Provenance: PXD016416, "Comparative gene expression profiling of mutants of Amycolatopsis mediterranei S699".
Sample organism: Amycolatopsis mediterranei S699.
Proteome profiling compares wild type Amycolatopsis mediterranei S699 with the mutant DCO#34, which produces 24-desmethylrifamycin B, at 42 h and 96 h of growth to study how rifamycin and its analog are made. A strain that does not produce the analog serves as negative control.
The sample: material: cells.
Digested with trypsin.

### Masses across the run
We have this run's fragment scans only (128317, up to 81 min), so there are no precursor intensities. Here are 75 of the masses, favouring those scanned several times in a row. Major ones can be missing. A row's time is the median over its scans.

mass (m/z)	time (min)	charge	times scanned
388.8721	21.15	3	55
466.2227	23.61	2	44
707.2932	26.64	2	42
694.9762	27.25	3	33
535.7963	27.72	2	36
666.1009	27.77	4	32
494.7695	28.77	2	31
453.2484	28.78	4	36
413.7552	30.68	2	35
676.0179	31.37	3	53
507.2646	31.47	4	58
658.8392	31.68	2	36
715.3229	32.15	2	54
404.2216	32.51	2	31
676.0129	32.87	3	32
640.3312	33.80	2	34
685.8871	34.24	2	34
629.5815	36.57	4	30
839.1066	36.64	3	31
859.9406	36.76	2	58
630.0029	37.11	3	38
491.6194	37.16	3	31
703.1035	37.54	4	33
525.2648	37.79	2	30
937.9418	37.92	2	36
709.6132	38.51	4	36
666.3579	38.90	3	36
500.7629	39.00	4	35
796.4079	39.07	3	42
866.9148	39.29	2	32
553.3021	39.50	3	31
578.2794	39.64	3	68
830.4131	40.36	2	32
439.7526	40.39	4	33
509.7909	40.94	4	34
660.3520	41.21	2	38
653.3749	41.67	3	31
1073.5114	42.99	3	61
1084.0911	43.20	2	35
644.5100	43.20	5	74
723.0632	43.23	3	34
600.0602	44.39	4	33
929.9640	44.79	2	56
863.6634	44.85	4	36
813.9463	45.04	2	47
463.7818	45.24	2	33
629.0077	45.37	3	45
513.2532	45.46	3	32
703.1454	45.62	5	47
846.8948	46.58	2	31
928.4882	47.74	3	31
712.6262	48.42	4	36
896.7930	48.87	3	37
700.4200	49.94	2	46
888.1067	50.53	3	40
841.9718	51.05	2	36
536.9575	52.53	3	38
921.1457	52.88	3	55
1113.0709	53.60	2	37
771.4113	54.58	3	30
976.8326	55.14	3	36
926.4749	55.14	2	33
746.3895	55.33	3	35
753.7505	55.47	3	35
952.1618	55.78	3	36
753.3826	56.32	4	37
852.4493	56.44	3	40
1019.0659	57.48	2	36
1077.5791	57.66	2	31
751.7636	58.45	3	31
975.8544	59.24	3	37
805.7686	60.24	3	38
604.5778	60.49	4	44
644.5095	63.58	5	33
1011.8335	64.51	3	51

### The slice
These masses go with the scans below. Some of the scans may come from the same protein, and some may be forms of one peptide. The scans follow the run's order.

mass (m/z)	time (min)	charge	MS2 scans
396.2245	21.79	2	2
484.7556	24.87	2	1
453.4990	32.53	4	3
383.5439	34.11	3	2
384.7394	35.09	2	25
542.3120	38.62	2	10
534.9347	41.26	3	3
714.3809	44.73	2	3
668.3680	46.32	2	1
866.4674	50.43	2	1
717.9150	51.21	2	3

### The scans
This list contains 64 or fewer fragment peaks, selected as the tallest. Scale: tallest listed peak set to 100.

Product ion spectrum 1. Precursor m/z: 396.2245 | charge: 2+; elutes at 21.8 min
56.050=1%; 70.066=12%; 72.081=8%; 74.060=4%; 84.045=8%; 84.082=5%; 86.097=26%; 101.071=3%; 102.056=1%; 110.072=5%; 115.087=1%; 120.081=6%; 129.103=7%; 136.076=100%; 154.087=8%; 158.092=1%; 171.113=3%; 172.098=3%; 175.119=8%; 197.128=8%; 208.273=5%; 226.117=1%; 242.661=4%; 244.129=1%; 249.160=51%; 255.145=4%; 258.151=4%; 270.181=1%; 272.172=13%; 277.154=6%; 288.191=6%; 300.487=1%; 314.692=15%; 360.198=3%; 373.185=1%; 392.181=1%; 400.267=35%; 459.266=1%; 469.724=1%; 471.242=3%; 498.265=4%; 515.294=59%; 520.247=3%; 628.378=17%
Annotation: -
ID: not identified

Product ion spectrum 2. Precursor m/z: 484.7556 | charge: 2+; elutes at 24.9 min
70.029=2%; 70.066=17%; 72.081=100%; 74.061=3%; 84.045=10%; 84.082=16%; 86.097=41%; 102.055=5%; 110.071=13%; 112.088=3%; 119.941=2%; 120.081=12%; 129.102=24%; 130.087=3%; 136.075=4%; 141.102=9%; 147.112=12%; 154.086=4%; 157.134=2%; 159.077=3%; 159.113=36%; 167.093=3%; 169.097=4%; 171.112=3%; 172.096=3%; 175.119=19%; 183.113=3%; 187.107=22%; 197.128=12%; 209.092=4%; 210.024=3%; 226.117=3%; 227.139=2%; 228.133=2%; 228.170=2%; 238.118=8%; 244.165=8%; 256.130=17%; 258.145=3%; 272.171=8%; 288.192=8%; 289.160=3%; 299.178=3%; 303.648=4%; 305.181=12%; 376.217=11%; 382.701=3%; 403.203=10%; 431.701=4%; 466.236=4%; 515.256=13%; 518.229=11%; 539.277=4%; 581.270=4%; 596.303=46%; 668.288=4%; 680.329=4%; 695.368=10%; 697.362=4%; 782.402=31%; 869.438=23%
Annotation: 147.112 -> y1 | 305.181 -> y3 | 376.217 -> y4 | 539.277 -> y5 | 596.303 -> y6 | 695.368 -> y7 | 782.402 -> y8 | 869.438 -> y9 | 187.107 -> b2 | 129.102 -> y1-H2O | 130.087 -> y1-NH3 | 382.701 -> y8-H2O 2+ | 169.097 -> b2-H2O | 256.130 -> b3-H2O | 159.113 -> a2 | 159.077 -> internal-GT | 72.081 -> imm V | 74.061 -> imm T | 84.082 -> imm K-NH3 | 136.075 -> imm Y
ID: VSSVGYAGTK
Confidence in the match: very strong, 99%
Protein: Subtilisin-like serine protease (RAM_04325, A0A9R0NRK7)

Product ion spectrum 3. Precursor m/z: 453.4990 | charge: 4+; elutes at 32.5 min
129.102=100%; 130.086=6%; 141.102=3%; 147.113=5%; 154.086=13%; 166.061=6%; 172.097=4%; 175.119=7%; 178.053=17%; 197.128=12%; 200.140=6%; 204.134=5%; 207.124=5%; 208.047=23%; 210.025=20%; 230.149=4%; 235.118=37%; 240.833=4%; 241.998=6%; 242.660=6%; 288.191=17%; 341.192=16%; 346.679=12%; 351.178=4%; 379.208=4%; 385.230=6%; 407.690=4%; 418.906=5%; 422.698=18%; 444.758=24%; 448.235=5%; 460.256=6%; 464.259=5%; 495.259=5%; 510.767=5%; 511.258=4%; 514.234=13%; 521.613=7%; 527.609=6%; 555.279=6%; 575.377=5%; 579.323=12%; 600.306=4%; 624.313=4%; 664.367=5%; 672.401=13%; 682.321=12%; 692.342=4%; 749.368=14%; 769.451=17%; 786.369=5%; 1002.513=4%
Annotation: -
ID: not identified

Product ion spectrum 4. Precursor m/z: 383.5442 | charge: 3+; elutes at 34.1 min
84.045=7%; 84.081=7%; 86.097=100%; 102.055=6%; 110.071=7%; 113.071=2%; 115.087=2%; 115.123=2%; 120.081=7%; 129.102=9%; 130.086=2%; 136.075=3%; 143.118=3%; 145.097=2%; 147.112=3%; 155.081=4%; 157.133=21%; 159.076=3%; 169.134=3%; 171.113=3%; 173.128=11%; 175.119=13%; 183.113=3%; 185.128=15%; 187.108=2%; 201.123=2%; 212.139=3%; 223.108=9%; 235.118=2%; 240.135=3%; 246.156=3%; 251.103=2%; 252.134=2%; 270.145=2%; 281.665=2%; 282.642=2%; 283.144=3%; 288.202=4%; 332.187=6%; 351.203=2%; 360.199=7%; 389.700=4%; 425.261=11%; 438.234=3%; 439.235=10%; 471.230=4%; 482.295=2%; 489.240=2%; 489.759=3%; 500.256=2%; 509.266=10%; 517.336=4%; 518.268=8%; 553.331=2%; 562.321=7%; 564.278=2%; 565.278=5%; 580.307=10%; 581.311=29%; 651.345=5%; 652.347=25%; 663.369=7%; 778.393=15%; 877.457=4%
Annotation: 175.119 -> y1 | 288.202 -> y2 | 425.261 -> y3 | 562.321 -> y4 | 281.665 -> y4 2+ | 663.369 -> y5 | 332.187 -> y5 2+ | 778.393 -> y6 | 389.700 -> y6 2+ | 877.457 -> y7 | 439.235 -> y7 2+ | 489.759 -> y8 2+ | 518.268 -> y9 2+ | 171.113 -> b2 | 509.266 -> y9-H2O 2+ | 143.118 -> a2 | 159.076 -> internal-GT | 173.128 -> internal-TV-CO | 183.113 -> internal-TV-H2O | 201.123 -> internal-TV | 86.097 -> imm L/I | 110.071 -> imm H
ID: IGTVDTHHLR
Confidence in the match: very strong, 99%
Protein: Uncharacterized protein (RAM_07350, A0A9R0NSR7)

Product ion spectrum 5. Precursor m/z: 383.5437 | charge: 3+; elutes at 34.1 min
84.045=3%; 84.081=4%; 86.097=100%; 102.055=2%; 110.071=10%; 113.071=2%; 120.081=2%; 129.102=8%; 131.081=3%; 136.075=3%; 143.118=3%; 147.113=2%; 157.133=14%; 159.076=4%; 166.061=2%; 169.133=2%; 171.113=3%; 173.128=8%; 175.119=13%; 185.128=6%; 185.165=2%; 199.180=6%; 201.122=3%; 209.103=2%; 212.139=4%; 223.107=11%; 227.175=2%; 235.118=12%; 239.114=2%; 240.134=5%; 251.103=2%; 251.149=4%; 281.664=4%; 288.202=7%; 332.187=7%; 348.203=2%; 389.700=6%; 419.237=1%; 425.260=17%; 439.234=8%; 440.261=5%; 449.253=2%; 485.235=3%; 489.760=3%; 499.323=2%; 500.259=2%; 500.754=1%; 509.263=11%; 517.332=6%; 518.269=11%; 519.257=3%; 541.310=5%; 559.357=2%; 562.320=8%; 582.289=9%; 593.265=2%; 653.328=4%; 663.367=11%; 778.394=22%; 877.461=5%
The same precursor as scan 4 and at about the same time. Recurring here: that scan's y5, y5 2+, y6, y6 2+, y7, y7 2+, y8 2+ and y9 2+.
Annotation: 175.119 -> y1 | 288.202 -> y2 | 425.260 -> y3 | 562.320 -> y4 | 281.664 -> y4 2+ | 663.367 -> y5 | 332.187 -> y5 2+ | 778.394 -> y6 | 389.700 -> y6 2+ | 877.461 -> y7 | 439.234 -> y7 2+ | 489.760 -> y8 2+ | 518.269 -> y9 2+ | 171.113 -> b2 | 509.263 -> y9-H2O 2+ | 143.118 -> a2 | 131.081 -> internal-GT-CO | 159.076 -> internal-GT | 173.128 -> internal-TV-CO | 201.122 -> internal-TV | 239.114 -> internal-TH | 251.149 -> internal-HL | 86.097 -> imm L/I | 110.071 -> imm H
ID: IGTVDTHHLR
Confidence in the match: very strong, 99%
Protein: Uncharacterized protein (RAM_07350, A0A9R0NSR7)

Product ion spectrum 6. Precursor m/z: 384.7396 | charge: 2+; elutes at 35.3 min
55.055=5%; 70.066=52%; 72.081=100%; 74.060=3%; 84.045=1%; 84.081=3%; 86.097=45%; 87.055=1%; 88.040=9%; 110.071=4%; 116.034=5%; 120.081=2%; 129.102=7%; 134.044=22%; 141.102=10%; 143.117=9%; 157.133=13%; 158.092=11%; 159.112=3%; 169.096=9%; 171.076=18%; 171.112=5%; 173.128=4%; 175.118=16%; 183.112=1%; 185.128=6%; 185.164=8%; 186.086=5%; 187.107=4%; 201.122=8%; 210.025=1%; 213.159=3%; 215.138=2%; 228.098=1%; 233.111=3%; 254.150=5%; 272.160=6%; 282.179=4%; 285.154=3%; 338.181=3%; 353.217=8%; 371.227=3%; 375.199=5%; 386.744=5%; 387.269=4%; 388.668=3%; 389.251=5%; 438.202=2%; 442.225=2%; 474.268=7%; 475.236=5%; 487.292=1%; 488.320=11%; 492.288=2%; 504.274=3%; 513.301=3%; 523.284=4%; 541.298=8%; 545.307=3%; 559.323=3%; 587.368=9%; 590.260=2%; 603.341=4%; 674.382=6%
Annotation: 175.118 -> y1 | 487.292 -> y5 | 185.128 -> b2 | 282.179 -> b3 | 353.217 -> b4 | 158.092 -> y1-NH3 | 157.133 -> a2 | 70.066 -> imm P | 86.097 -> imm L/I
ID: AIPALAGR
Confidence in the match: strong, 85%
Also possible: another sequence or form, very weak, 15%
Protein: Methylaspartate mutase E subunit (RAM_24425, A0A9R0UA60)

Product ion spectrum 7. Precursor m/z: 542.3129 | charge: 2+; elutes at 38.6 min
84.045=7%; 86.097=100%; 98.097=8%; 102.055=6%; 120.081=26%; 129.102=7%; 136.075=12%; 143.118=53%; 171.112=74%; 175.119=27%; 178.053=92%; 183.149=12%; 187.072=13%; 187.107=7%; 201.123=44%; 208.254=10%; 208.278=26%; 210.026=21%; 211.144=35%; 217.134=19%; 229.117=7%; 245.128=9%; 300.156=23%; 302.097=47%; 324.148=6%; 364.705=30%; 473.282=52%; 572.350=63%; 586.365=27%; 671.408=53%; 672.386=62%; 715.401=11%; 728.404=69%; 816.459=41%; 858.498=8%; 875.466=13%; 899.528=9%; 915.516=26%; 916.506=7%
Annotation: -
ID: no reliable match

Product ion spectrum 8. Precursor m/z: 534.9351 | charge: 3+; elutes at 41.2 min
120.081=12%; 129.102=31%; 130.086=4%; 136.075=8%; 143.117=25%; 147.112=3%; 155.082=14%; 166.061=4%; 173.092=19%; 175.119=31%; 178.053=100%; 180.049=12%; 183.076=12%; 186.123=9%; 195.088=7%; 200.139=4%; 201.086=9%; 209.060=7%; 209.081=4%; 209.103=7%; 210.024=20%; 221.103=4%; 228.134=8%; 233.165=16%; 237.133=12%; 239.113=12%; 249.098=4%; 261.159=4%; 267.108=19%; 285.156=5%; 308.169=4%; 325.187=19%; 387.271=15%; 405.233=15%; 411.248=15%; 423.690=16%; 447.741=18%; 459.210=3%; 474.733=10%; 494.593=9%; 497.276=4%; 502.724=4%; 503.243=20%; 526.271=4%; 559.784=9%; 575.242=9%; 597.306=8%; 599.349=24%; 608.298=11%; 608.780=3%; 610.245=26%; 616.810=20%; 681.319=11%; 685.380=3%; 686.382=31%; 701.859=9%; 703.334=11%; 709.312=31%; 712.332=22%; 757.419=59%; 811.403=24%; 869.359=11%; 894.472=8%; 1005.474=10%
Annotation: 175.119 -> y1 | 387.271 -> y3 | 599.349 -> y5 | 686.382 -> y6 | 757.419 -> y7 | 894.472 -> y8 | 447.741 -> y8 2+ | 497.276 -> y9 2+ | 267.108 -> b2 | 610.245 -> b5 | 709.312 -> b6 | 423.690 -> b7 2+ | 459.210 -> b8 2+ | 502.724 -> b9 2+ | 249.098 -> b2-H2O | 239.113 -> a2 | 681.319 -> a6 | 308.169 -> internal-VHA
ID: HELDDVHASPDLVR
Confidence in the match: very strong, 99%
Protein: Uncharacterized protein (RAM_07350, A0A9R0NSR7)

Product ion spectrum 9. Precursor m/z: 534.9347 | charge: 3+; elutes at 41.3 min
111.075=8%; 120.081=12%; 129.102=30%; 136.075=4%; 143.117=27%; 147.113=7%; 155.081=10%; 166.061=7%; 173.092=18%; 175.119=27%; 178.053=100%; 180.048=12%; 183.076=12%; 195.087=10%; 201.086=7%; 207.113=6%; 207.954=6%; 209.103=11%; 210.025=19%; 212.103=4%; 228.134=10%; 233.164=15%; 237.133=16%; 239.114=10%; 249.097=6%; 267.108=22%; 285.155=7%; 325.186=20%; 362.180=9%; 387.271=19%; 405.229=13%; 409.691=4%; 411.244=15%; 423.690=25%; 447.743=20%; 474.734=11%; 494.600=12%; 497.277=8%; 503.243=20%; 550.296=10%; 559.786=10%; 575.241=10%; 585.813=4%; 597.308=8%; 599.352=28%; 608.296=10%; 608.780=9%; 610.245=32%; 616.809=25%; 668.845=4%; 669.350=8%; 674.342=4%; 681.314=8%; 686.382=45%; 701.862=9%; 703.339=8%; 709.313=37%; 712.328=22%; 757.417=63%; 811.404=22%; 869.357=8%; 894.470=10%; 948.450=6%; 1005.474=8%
The same precursor as scan 8 and at about the same time. The peaks in common include that scan's y1, y3, y5, y6, y7, y8, y8 2+ and y9 2+.
Annotation: 175.119 -> y1 | 387.271 -> y3 | 599.352 -> y5 | 686.382 -> y6 | 757.417 -> y7 | 894.470 -> y8 | 447.743 -> y8 2+ | 497.277 -> y9 2+ | 668.845 -> y12 2+ | 267.108 -> b2 | 610.245 -> b5 | 709.313 -> b6 | 423.690 -> b7 2+ | 669.350 -> y6-NH3 | 249.097 -> b2-H2O | 362.180 -> b3-H2O | 239.114 -> a2 | 681.314 -> a6
ID: HELDDVHASPDLVR
Confidence in the match: very strong, 99%
Protein: Uncharacterized protein (RAM_07350, A0A9R0NSR7)

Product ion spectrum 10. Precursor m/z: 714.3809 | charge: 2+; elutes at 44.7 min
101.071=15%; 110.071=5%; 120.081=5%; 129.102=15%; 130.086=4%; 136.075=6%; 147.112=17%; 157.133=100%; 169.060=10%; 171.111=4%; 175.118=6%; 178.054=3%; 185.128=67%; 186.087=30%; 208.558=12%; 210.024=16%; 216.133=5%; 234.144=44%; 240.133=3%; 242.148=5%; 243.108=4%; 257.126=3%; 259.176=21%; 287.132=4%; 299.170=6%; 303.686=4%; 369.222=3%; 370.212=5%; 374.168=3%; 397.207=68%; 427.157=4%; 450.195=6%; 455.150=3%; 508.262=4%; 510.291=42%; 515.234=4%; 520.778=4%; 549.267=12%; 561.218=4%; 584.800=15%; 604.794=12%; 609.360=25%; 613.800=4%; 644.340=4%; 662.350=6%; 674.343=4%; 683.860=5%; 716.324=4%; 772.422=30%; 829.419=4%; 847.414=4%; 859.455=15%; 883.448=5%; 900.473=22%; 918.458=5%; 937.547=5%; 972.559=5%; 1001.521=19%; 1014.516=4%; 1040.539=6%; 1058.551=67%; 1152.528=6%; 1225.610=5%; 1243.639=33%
Annotation: 147.112 -> y1 | 234.144 -> y2 | 397.207 -> y3 | 510.291 -> y4 | 609.360 -> y5 | 772.422 -> y6 | 900.473 -> y7 | 1001.521 -> y8 | 1058.551 -> y9 | 1243.639 -> y11 | 185.128 -> b2 | 242.148 -> b3 | 370.212 -> b4 | 918.458 -> b9 | 129.102 -> y1-H2O | 130.086 -> y1-NH3 | 216.133 -> y2-H2O | 883.448 -> y7-NH3 | 1040.539 -> y9-H2O | 520.778 -> y9-H2O 2+ | 584.800 -> y10-H2O 2+ | 1225.610 -> y11-H2O | 613.800 -> y11-NH3 2+ | 1014.516 -> b10-NH3 | 157.133 -> a2 | 171.111 -> internal-LG | 186.087 -> internal-GQ | 243.108 -> internal-GQG | 287.132 -> internal-QGT | 299.170 -> internal-LGQ | 450.195 -> internal-GTQY | 101.071 -> imm Q | 136.075 -> imm Y
ID: ALGQGTQYVIYSK
Confidence in the match: very strong, 99%
Protein: Uncharacterized protein (RAM_07350, A0A9R0NSR7)

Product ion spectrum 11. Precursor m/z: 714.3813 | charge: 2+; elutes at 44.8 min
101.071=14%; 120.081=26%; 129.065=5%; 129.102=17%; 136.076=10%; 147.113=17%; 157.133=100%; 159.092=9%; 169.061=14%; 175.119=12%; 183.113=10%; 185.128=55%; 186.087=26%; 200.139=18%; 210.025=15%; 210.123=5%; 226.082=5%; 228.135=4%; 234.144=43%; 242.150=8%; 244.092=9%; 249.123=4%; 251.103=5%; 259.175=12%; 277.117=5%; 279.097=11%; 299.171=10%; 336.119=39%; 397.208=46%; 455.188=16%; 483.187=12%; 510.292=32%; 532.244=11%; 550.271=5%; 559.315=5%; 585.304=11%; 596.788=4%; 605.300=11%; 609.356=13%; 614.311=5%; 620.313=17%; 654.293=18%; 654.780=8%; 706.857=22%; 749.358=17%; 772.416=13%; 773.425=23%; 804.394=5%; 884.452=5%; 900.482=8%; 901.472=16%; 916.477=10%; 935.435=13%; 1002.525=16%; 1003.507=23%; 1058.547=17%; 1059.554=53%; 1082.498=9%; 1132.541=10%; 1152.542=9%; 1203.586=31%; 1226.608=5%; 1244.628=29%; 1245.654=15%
Same precursor as scan 10 and at about the same time. The peaks in common include scan 10's y1, y2, y3, y4, y5, y6, y7 and y9.
Annotation: 147.113 -> y1 | 234.144 -> y2 | 397.208 -> y3 | 510.292 -> y4 | 609.356 -> y5 | 772.416 -> y6 | 900.482 -> y7 | 1058.547 -> y9 | 185.128 -> b2 | 242.150 -> b3 | 129.102 -> y1-H2O | 1226.608 -> y11-NH3 | 157.133 -> a2 | 299.171 -> internal-LGQ | 101.071 -> imm Q | 136.076 -> imm Y
ID: ALGQGTQYVIYSK
Confidence in the match: very strong, 99%
Protein: Uncharacterized protein (RAM_07350, A0A9R0NSR7)

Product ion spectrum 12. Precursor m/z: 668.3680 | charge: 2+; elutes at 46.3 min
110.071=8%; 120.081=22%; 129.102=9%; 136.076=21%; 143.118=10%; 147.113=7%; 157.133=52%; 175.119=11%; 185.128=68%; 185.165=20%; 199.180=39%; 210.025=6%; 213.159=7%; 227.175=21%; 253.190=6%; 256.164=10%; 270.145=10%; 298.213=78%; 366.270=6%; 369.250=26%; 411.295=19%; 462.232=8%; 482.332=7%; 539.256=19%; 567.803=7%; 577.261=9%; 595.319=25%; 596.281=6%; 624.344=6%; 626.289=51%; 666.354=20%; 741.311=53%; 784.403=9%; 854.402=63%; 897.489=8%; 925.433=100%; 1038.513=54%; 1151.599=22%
Annotation: 175.119 -> y1 | 539.256 -> y5 | 626.289 -> y6 | 741.311 -> y7 | 854.402 -> y8 | 925.433 -> y9 | 1038.513 -> y10 | 1151.599 -> y11 | 185.128 -> b2 | 298.213 -> b3 | 411.295 -> b4 | 482.332 -> b5 | 157.133 -> a2 | 199.180 -> internal-IL-CO | 227.175 -> internal-IL | 136.076 -> imm Y
ID: AILLALDSGYSGR
Confidence in the match: very strong, 99%
Protein: UDP-glucose 4-epimerase (RAM_25365, A0A9R0NZJ1)

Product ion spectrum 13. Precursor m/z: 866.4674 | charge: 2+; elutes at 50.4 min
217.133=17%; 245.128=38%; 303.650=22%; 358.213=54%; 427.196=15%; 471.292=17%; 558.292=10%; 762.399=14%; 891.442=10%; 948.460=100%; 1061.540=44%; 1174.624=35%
Annotation: 762.399 -> y7 | 891.442 -> y8 | 948.460 -> y9 | 1061.540 -> y10 | 1174.624 -> y11 | 558.292 -> b5 | 427.196 -> b4-H2O | 217.133 -> internal-PF-CO | 245.128 -> internal-PF | 358.213 -> internal-PFL
ID: EAPFLLIGEGTSEIQK
Confidence in the match: strong, 90%
Protein: Acyl-CoA dehydrogenase domain-containing protein (RAM_05480, A0A9R0NS00)

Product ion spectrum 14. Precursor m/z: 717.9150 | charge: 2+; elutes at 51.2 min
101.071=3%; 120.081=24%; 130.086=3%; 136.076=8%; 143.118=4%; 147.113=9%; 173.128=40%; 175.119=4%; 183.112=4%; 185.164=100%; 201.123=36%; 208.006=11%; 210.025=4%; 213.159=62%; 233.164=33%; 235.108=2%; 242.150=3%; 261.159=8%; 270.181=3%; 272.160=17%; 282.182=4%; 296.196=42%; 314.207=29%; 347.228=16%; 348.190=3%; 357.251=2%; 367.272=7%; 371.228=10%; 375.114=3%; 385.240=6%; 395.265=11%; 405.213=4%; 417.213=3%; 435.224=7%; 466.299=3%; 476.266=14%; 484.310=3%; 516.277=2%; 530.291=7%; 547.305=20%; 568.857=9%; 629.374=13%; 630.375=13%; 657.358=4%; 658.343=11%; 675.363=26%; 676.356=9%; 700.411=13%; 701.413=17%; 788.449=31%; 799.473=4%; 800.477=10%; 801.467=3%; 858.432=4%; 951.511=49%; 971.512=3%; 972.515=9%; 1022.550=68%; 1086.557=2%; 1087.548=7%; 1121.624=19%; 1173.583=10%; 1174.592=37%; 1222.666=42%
Annotation: 147.113 -> y1 | 347.228 -> y3 | 476.266 -> y4 | 547.305 -> y5 | 675.363 -> y6 | 788.449 -> y7 | 951.511 -> y8 | 1022.550 -> y9 | 1121.624 -> y10 | 1222.666 -> y11 | 213.159 -> b2 | 314.207 -> b3 | 484.310 -> b5 | 130.086 -> y1-NH3 | 657.358 -> y6-H2O | 658.343 -> y6-NH3 | 296.196 -> b3-H2O | 395.265 -> b4-H2O | 466.299 -> b5-H2O | 185.164 -> a2 | 173.128 -> internal-VT-CO | 183.112 -> internal-VT-H2O | 201.123 -> internal-VT | 235.108 -> internal-AY | 242.150 -> internal-IQ | 272.160 -> internal-TVA | 348.190 -> internal-AYI | 371.228 -> internal-VTVA | 405.213 -> internal-YIQ | 435.224 -> internal-TVAY | 101.071 -> imm Q | 136.076 -> imm Y
ID: IVTVAYIQAETVK
Confidence in the match: very strong, 99%
Protein: Uncharacterized protein (RAM_07350, A0A9R0NSR7)

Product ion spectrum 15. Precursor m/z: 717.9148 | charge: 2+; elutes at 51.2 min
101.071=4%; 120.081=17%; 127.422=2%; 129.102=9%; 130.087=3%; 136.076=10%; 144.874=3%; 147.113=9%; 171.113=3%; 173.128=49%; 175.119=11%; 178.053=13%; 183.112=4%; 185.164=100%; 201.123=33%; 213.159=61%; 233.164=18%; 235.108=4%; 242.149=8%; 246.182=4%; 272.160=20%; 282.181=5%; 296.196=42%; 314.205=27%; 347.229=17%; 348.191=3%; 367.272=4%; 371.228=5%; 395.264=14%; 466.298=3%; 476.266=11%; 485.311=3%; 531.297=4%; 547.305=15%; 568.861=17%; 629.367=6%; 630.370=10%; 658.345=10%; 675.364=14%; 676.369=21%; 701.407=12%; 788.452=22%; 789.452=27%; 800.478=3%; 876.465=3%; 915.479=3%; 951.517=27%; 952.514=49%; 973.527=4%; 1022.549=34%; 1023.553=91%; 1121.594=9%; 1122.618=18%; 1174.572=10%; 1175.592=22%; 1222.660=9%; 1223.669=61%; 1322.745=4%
The same precursor as scan 14 and at about the same time. Recurring here: scan 14's y3, y4, y5, y6, y7, y8, y9 and y11.
Annotation: 147.113 -> y1 | 246.182 -> y2 | 347.229 -> y3 | 476.266 -> y4 | 547.305 -> y5 | 675.364 -> y6 | 788.452 -> y7 | 951.517 -> y8 | 1022.549 -> y9 | 1222.660 -> y11 | 213.159 -> b2 | 314.205 -> b3 | 129.102 -> y1-H2O | 130.087 -> y1-NH3 | 658.345 -> y6-NH3 | 296.196 -> b3-H2O | 395.264 -> b4-H2O | 466.298 -> b5-H2O | 629.367 -> b6-H2O | 185.164 -> a2 | 171.113 -> internal-VA | 173.128 -> internal-VT-CO | 183.112 -> internal-VT-H2O | 201.123 -> internal-VT | 235.108 -> internal-AY | 242.149 -> internal-IQ | 272.160 -> internal-TVA | 348.191 -> internal-AYI | 371.228 -> internal-VTVA | 101.071 -> imm Q | 136.076 -> imm Y
ID: IVTVAYIQAETVK
Confidence in the match: very strong, 99%
Protein: Uncharacterized protein (RAM_07350, A0A9R0NSR7)

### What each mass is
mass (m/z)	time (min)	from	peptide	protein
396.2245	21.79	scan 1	unknown	-
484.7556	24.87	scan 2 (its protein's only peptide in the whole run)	VSSVGYAGTK	Subtilisin-like serine protease (A0A9R0NRK7) (rests on one peptide)
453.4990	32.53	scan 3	unknown	-
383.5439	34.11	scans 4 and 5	IGTVDTHHLR	Uncharacterized protein (A0A9R0NSR7)
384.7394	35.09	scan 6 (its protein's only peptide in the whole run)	AIPALAGR	Methylaspartate mutase E subunit (A0A9R0UA60) (rests on one peptide)
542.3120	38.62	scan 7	unknown	-
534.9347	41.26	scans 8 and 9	HELDDVHASPDLVR	Uncharacterized protein (A0A9R0NSR7)
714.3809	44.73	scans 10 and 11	ALGQGTQYVIYSK	Uncharacterized protein (A0A9R0NSR7)
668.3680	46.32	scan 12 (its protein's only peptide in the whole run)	AILLALDSGYSGR	UDP-glucose 4-epimerase (A0A9R0NZJ1) (rests on one peptide)
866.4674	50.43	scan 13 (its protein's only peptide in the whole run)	EAPFLLIGEGTSEIQK	Acyl-CoA dehydrogenase domain-containing protein (A0A9R0NS00) (rests on one peptide)
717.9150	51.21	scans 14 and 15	IVTVAYIQAETVK	Uncharacterized protein (A0A9R0NSR7)

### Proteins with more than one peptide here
- Scans 4, 5, 8, 9, 10, 11, 14 and 15: 4 peptides of Uncharacterized protein (RAM_07350, A0A9R0NSR7). These scans cover residues 17-30, 87-112 and 234-243 of its 316 residues.